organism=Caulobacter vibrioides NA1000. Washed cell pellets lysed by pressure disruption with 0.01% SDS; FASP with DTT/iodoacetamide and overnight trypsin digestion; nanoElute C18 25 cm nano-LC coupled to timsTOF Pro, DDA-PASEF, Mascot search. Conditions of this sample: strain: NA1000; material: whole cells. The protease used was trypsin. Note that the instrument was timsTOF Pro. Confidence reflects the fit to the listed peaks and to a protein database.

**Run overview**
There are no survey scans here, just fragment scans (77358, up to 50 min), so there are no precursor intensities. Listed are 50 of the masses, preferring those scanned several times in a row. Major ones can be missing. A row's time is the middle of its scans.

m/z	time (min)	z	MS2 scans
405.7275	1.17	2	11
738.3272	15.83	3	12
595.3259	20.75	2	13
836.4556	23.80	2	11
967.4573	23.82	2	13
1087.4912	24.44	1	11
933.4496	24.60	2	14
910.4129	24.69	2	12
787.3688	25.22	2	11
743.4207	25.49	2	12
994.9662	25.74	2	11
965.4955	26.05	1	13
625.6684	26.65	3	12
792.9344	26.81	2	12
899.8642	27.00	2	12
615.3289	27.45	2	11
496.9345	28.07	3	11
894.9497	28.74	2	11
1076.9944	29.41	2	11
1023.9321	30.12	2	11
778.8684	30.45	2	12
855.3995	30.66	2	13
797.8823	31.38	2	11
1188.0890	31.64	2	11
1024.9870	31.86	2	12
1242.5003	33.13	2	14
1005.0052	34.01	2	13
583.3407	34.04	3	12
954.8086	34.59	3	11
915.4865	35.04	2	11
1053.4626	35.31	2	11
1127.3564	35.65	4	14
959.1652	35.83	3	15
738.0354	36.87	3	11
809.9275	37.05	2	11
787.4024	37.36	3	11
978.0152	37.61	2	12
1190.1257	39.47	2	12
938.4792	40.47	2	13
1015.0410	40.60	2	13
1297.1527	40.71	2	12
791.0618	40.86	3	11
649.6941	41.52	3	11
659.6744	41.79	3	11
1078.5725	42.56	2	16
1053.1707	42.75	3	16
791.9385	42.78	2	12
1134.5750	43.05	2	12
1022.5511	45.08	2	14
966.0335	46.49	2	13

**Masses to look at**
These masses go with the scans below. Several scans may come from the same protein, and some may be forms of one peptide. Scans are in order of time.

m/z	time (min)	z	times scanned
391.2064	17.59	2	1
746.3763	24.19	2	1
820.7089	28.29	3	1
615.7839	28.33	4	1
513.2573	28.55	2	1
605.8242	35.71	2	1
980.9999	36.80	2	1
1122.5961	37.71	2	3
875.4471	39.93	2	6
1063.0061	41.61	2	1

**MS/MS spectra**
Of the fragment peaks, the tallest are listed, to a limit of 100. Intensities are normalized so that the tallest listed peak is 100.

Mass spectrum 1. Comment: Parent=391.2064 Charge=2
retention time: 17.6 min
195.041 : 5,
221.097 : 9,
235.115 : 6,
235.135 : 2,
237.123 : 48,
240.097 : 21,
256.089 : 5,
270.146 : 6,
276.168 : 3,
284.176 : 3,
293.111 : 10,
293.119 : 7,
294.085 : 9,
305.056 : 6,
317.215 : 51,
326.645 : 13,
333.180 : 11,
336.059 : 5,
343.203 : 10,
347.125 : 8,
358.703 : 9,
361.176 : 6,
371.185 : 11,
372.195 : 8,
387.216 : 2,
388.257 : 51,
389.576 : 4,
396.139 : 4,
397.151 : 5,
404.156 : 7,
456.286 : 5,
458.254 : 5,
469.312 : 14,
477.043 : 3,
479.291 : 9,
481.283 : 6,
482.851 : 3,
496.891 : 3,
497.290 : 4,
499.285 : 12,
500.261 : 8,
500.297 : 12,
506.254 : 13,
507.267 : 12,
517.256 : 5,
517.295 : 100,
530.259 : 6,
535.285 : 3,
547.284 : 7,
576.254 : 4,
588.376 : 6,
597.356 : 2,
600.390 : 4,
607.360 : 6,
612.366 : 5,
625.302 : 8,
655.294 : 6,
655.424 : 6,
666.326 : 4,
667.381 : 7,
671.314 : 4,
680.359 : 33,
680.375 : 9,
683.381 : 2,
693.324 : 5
Peak annotations: 317.22 -> y3, 388.26 -> y4, 517.30 -> y5, 680.36 -> y6, 499.29 -> y5-H2O, 237.12 -> a2, 293.11 -> internal YE
Rank 1: TYEAGLK
How sure: 0.95
Could also be: none close
Protein: TonB-dependent receptor (CCNA_00338, A0A0H3C5N1)

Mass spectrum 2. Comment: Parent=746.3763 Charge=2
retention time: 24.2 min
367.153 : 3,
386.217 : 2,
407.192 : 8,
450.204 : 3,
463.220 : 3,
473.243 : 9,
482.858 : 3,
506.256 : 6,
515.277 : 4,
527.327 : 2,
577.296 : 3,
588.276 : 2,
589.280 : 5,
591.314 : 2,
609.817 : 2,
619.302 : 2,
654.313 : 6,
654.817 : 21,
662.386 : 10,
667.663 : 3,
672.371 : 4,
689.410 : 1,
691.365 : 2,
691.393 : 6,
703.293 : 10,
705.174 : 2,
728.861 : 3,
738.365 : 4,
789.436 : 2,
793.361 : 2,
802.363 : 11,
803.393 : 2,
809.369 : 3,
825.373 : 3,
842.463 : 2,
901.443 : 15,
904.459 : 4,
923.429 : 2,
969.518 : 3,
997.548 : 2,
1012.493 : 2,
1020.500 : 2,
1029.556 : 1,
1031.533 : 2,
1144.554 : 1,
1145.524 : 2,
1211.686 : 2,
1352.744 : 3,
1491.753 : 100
Peak annotations: 386.22 -> y3, 473.24 -> y4, 588.28 -> y5, 703.29 -> y6, 802.36 -> y7, 901.44 -> y8, 515.28 -> y9^2+, 1144.55 -> y10, 654.31 -> y11^2+, 463.22 -> b4, 591.31 -> b5, 789.44 -> b7, 1012.49 -> y9-NH3, 506.26 -> y9-H2O^2+, 672.37 -> b6-H2O, 407.19 -> internal YDK
Rank 1: LAYDKVVDDSNPR
How sure: 0.99
Could also be: none close
Protein: TonB-dependent receptor (CCNA_00338, A0A0H3C5N1)

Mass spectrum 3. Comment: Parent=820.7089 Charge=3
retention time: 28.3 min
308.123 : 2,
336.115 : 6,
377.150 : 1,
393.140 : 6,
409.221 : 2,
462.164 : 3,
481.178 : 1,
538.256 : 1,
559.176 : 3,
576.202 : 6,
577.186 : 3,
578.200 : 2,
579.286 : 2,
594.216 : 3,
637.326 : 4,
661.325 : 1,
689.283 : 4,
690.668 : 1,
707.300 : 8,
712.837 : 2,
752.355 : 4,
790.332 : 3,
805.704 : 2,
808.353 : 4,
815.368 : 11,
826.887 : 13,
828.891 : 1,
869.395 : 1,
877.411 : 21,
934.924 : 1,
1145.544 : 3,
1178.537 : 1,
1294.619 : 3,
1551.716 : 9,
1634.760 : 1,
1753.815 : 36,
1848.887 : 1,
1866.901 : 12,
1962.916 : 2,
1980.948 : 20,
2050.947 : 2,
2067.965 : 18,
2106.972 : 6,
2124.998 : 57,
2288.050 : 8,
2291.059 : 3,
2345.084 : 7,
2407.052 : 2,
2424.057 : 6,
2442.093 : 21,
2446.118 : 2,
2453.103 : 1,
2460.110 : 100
Peak annotations: 409.22 -> y3, 538.26 -> y4, 637.33 -> y5, 752.36 -> y6, 579.29 -> y9^2+, 1294.62 -> y10, 1551.72 -> y13, 826.89 -> y14^2+, 1753.82 -> y15, 877.41 -> y15^2+, 1866.90 -> y16, 1980.95 -> y17, 2067.97 -> y18, 2125.00 -> y19, 2288.05 -> y20, 2345.08 -> y21, 336.12 -> b3, 393.14 -> b4, 594.22 -> b6, 707.30 -> b7, 808.35 -> b8, 1634.76 -> y14-H2O, 1848.89 -> y16-H2O, 1962.92 -> y17-H2O, 2050.95 -> y18-NH3, 2106.97 -> y19-H2O, 462.16 -> b5-H2O, 576.20 -> b6-H2O, 577.19 -> b6-NH3, 689.28 -> b7-H2O, 790.33 -> b8-H2O, 308.12 -> a3, 2460.11 -> precursor
Rank 1: DGYGSNLTTGAEHYNKDVEAYR
How sure: 0.99
Could also be: none close
Protein: TonB-dependent receptor (CCNA_00338, A0A0H3C5N1)

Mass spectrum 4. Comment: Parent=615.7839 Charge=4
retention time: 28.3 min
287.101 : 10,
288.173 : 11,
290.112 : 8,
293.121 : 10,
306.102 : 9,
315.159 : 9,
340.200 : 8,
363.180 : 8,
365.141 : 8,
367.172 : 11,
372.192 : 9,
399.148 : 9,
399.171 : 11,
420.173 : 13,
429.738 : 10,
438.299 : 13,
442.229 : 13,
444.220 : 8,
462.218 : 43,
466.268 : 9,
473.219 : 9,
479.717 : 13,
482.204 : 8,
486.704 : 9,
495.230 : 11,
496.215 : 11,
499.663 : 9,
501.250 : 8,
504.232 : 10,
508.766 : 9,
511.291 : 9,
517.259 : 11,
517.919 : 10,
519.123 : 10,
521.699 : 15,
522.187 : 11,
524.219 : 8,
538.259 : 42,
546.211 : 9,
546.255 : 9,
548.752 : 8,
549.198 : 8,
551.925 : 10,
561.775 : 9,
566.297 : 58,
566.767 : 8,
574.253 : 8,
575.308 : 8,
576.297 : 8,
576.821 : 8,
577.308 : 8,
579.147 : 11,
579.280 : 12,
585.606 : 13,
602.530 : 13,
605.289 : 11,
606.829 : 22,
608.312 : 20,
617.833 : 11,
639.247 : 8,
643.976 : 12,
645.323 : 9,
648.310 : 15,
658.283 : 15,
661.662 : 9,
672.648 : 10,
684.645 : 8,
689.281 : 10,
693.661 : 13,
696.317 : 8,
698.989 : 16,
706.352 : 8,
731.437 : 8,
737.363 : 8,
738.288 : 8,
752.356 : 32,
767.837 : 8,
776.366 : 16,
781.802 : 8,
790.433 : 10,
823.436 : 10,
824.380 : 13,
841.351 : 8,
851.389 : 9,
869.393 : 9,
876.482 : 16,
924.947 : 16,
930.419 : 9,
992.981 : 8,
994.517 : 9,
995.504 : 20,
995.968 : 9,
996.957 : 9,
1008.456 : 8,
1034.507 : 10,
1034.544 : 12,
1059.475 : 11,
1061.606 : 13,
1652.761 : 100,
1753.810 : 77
The same neutral mass as scan 3, at another charge and at about the same time. Shared peaks include scan 3's y4, y6, y9^2+ and y15.
Peak annotations: 538.26 -> y4, 752.36 -> y6, 579.28 -> y9^2+, 776.37 -> y13^2+, 517.92 -> y13^3+, 1652.76 -> y14, 1753.81 -> y15, 1034.51 -> y18^2+, 684.65 -> b19^3+, 767.84 -> y13-NH3^2+, 924.95 -> y16-H2O^2+, 689.28 -> b7-H2O
Rank 1: DGYGSNLTTGAEHYNKDVEAYR
How sure: 0.90
Could also be: none close
Protein: TonB-dependent receptor (CCNA_00338, A0A0H3C5N1)

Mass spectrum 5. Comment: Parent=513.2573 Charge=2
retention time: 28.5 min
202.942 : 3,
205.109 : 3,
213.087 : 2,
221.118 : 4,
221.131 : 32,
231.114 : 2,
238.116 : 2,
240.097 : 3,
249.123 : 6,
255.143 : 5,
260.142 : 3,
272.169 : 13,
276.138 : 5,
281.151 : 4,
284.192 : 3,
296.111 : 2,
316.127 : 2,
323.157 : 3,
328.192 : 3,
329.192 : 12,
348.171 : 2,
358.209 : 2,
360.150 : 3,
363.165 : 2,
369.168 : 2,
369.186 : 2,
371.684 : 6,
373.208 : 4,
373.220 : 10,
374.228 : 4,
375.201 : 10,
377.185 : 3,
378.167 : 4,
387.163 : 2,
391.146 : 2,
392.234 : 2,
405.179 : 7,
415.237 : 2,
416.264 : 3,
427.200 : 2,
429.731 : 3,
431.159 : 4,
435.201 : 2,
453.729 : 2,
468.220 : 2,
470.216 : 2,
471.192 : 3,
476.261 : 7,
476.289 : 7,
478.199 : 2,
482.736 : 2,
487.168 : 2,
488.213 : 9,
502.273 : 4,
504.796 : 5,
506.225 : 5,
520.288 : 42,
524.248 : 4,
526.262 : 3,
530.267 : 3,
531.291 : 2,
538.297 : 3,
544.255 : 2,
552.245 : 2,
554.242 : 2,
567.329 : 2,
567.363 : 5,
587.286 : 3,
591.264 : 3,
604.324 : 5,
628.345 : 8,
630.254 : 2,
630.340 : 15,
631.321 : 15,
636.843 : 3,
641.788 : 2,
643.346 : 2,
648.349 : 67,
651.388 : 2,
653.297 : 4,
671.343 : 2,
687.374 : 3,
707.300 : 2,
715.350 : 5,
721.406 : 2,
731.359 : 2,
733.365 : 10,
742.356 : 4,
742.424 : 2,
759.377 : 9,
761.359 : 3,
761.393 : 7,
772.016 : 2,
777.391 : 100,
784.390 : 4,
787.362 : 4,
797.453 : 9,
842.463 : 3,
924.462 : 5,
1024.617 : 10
Peak annotations: 272.17 -> y2, 373.22 -> y3, 520.29 -> y4, 648.35 -> y5, 777.39 -> y6, 924.46 -> y7, 249.12 -> b2, 378.17 -> b3, 506.23 -> b4, 653.30 -> b5, 255.14 -> y2-NH3, 502.27 -> y4-H2O, 630.34 -> y5-H2O, 631.32 -> y5-NH3, 759.38 -> y6-H2O, 453.73 -> y7-H2O^2+, 231.11 -> b2-H2O, 488.21 -> b4-H2O, 221.13 -> a2, 377.19 -> internal QFT, 405.18 -> internal FEQ, 552.25 -> internal FEQF
Rank 1: TFEQFTPR
How sure: 0.99
Could also be: none close
Protein: TonB-dependent receptor (CCNA_00338, A0A0H3C5N1)

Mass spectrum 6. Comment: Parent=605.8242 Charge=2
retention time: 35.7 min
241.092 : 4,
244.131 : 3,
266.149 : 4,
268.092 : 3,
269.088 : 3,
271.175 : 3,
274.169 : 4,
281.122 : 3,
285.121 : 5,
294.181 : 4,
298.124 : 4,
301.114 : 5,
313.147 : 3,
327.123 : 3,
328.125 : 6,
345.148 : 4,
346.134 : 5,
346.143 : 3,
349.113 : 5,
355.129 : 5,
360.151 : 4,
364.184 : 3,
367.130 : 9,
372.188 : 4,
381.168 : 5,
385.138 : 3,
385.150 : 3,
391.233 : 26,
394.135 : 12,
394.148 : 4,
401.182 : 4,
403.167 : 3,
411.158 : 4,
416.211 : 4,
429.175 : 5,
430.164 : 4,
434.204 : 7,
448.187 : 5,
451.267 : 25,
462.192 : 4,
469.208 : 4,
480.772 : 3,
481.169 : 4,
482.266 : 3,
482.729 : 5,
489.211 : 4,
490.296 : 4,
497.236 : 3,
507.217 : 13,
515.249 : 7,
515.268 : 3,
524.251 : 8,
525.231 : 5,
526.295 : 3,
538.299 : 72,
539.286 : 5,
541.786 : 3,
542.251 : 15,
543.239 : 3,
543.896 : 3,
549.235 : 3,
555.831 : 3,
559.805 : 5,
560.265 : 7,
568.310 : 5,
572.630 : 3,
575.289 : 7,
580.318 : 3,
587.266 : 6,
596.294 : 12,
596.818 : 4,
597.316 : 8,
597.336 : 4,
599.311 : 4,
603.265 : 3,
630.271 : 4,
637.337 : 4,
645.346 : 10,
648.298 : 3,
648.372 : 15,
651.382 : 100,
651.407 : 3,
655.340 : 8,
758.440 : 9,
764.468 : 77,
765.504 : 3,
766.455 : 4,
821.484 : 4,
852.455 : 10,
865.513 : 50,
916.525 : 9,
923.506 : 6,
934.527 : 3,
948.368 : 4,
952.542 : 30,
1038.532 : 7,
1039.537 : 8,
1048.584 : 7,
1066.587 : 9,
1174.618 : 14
Peak annotations: 451.27 -> y3, 538.30 -> y4, 651.38 -> y5, 764.47 -> y6, 865.51 -> y7, 952.54 -> y8, 1066.59 -> y9, 346.13 -> b4, 560.27 -> b6, 271.18 -> y2-NH3, 934.53 -> y8-H2O, 1048.58 -> y9-H2O, 568.31 -> y10-H2O^2+, 241.09 -> b3-H2O, 328.13 -> b4-H2O, 429.18 -> b5-H2O, 542.25 -> b6-H2O, 543.24 -> b6-NH3, 655.34 -> b7-H2O, 596.82 -> precursor-H2O^2+, 597.32 -> precursor-NH3^2+, 364.18 -> internal ISY, 416.21 -> internal NSTL
Rank 1: GSNSTLISYIR
How sure: 0.99
Could also be: none close
Protein: TonB-dependent receptor (CCNA_00338, A0A0H3C5N1)

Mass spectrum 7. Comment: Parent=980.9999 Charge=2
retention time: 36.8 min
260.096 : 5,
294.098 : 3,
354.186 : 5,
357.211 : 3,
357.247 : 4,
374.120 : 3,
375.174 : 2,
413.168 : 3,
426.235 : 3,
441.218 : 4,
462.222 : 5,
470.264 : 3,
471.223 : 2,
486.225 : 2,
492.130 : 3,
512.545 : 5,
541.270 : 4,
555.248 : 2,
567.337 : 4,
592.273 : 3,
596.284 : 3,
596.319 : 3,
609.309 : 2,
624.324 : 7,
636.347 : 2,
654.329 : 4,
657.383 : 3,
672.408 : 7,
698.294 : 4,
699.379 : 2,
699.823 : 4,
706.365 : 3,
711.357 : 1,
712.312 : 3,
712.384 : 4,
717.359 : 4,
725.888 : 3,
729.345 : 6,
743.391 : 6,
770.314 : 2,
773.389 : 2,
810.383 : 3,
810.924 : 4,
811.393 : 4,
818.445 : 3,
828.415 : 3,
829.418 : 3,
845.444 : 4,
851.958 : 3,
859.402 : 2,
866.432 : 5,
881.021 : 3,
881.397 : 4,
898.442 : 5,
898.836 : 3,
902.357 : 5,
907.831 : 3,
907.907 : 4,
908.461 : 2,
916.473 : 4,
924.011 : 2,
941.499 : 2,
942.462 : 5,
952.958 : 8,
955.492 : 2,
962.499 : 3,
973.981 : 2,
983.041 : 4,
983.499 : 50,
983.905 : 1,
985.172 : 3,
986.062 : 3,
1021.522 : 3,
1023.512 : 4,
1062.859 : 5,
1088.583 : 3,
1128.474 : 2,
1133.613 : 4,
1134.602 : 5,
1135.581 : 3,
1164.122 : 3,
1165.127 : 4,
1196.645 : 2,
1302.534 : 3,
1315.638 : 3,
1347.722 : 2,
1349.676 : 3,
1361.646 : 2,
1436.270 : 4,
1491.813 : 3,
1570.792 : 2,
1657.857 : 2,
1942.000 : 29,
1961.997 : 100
Peak annotations: 462.22 -> y4, 609.31 -> y5, 866.43 -> y8, 1133.61 -> y11, 851.96 -> y16^2+, 916.47 -> y17^2+, 486.23 -> b4, 729.35 -> b6, 828.42 -> b7, 1657.86 -> b16, 829.42 -> b16^2+, 592.27 -> y5-NH3, 712.31 -> b6-NH3, 811.39 -> b7-NH3
Rank 1: EENLKDVPVAVSAFSAER
How sure: 0.90
Could also be: none close
Protein: TonB-dependent receptor (CCNA_00338, A0A0H3C5N1)

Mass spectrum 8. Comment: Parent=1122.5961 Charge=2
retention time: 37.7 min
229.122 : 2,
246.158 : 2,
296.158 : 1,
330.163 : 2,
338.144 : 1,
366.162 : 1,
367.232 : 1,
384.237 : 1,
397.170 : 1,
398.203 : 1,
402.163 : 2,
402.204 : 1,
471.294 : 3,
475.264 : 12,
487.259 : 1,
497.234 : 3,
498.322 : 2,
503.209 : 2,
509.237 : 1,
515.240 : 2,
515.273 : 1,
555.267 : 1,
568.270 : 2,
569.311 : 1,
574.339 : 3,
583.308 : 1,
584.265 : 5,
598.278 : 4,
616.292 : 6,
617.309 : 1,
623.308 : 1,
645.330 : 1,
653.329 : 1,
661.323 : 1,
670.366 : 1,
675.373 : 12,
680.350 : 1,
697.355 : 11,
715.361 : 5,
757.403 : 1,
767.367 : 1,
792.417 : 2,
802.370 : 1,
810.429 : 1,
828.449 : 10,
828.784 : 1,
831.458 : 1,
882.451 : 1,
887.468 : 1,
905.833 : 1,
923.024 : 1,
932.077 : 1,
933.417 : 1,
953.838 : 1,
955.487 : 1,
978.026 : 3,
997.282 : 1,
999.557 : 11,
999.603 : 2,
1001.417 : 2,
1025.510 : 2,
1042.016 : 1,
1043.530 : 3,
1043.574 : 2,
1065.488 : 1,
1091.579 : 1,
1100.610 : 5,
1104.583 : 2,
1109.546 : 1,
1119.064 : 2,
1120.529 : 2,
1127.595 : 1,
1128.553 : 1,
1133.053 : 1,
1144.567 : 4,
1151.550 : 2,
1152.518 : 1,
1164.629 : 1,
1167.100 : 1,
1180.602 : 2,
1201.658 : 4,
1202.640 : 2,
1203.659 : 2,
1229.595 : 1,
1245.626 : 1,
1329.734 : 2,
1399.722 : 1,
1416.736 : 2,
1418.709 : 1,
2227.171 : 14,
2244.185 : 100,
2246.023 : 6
Peak annotations: 246.16 -> y2, 475.26 -> y4, 574.34 -> y5, 675.37 -> y6, 999.56 -> y9, 1100.61 -> y10, 1201.66 -> y11, 1329.73 -> y12, 1416.74 -> y13, 402.16 -> b5, 515.24 -> b6, 616.29 -> b7, 715.36 -> b8, 828.45 -> b9, 1043.53 -> b11, 1144.57 -> b12, 1245.63 -> b13, 1399.72 -> y13-NH3, 497.23 -> b6-H2O, 598.28 -> b7-H2O, 697.36 -> b8-H2O, 810.43 -> b9-H2O, 1025.51 -> b11-H2O, 2244.19 -> precursor, 330.16 -> internal TDI
Rank 1: AGGTDITVLSQTTPNITVQTAR
How sure: 0.99
Could also be: none close
Protein: TonB-dependent receptor (CCNA_00338, A0A0H3C5N1)

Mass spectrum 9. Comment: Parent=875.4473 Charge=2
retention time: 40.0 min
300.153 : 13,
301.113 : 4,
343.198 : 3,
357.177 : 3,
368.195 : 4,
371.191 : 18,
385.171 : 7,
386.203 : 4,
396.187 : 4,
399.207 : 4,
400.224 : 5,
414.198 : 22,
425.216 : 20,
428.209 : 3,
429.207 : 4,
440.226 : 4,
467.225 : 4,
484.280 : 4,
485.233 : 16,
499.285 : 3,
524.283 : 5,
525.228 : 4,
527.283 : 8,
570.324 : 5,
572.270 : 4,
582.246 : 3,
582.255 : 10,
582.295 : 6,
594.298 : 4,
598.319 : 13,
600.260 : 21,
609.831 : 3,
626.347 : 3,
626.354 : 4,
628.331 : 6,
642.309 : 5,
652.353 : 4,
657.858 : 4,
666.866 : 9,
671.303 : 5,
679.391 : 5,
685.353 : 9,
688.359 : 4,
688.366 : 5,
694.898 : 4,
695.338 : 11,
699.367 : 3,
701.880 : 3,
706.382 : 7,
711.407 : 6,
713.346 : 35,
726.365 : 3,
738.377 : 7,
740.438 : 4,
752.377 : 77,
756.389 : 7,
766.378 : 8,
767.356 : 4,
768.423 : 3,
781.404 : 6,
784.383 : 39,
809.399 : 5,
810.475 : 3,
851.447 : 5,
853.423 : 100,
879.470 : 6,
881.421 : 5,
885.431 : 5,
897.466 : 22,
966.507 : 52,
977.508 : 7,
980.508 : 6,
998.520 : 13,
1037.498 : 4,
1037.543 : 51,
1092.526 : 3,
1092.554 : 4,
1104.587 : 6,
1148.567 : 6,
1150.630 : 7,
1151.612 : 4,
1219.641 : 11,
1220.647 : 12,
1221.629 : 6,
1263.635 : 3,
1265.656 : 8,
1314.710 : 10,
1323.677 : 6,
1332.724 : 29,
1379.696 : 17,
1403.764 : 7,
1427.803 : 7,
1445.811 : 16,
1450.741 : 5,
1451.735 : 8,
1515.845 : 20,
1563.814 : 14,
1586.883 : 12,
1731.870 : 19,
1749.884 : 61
Peak annotations: 425.22 -> y3, 524.28 -> y4, 752.38 -> y6, 853.42 -> y7, 966.51 -> y8, 1037.54 -> y9, 1150.63 -> y10, 1265.66 -> y11, 1379.70 -> y13, 1450.74 -> y14, 1563.81 -> y15, 300.15 -> b3, 371.19 -> b4, 428.21 -> b5, 485.23 -> b6, 600.26 -> b7, 713.35 -> b8, 784.38 -> b9, 897.47 -> b10, 998.52 -> b11, 467.23 -> b6-H2O, 582.26 -> b7-H2O, 695.34 -> b8-H2O, 766.38 -> b9-H2O, 980.51 -> b11-H2O, 343.20 -> a4, 572.27 -> a7, 685.35 -> a8, 756.39 -> a9, 1749.88 -> precursor, 301.11 -> internal AGGD, 357.18 -> internal GDLA, 1451.74 -> y14 isotope
Rank 1: GELAGGDLAITPMVSYR
How sure: 0.99
Could also be: none close
Protein: TonB-dependent receptor (CCNA_00338, A0A0H3C5N1)

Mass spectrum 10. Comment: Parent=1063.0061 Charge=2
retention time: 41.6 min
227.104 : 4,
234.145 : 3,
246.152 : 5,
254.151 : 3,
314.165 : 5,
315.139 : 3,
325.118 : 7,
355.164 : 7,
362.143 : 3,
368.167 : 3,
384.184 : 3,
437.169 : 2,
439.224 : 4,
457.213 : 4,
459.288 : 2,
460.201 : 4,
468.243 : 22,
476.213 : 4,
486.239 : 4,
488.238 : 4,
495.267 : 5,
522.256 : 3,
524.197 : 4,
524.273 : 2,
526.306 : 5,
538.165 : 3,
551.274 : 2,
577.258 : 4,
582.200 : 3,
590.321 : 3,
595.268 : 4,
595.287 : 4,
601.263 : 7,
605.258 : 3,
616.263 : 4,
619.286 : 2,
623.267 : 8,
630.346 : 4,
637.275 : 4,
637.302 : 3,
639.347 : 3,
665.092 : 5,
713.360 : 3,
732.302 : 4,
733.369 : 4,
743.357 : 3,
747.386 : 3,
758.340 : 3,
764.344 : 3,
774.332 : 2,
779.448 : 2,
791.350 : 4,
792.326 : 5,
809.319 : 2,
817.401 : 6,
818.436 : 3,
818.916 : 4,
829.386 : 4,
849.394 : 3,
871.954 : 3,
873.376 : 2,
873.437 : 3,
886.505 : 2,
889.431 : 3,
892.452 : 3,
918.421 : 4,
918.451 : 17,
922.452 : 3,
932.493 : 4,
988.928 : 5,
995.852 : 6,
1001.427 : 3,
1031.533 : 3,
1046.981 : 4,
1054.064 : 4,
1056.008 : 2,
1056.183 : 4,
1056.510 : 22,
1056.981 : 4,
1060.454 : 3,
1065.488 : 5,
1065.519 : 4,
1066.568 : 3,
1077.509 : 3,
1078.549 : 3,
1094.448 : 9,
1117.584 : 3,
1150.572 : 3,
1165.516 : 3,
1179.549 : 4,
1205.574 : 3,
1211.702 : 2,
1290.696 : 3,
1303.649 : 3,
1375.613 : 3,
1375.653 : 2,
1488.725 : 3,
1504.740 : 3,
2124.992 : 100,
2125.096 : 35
Peak annotations: 234.15 -> y2, 468.24 -> y4, 817.40 -> y7, 918.45 -> y8, 1031.53 -> y9, 1375.65 -> y12, 1488.73 -> y13, 522.26 -> b5, 637.28 -> b6, 1094.45 -> b10, 713.36 -> y6-NH3, 918.42 -> y16-H2O^2+, 254.15 -> b3-H2O, 2124.99 -> precursor
Rank 1: ISASYDLNDDLTSYVSFSK
How sure: 0.90
Could also be: none close
Protein: TonB-dependent receptor (CCNA_00338, A0A0H3C5N1)

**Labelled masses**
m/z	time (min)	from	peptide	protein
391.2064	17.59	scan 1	TYEAGLK	TonB-dependent receptor (A0A0H3C5N1)
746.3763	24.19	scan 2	LAYDKVVDDSNPR	TonB-dependent receptor (A0A0H3C5N1)
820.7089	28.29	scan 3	DGYGSNLTTGAEHYNKDVEAYR	TonB-dependent receptor (A0A0H3C5N1)
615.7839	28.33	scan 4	DGYGSNLTTGAEHYNKDVEAYR	TonB-dependent receptor (A0A0H3C5N1)
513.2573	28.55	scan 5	TFEQFTPR	TonB-dependent receptor (A0A0H3C5N1)
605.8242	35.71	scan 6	GSNSTLISYIR	TonB-dependent receptor (A0A0H3C5N1)
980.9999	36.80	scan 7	EENLKDVPVAVSAFSAER	TonB-dependent receptor (A0A0H3C5N1)
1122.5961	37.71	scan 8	AGGTDITVLSQTTPNITVQTAR	TonB-dependent receptor (A0A0H3C5N1)
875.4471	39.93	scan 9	GELAGGDLAITPMVSYR	TonB-dependent receptor (A0A0H3C5N1)
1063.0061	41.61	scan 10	ISASYDLNDDLTSYVSFSK	TonB-dependent receptor (A0A0H3C5N1)

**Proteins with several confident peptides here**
- Scans 1, 2, 3, 4, 5, 6, 7, 8, 9 and 10: 9 peptides of TonB-dependent receptor (CCNA_00338, A0A0H3C5N1). These scans cover residues 47-64, 68-100, 211-232, 247-259, 461-487, 517-523 and 648-664 of its 746 residues.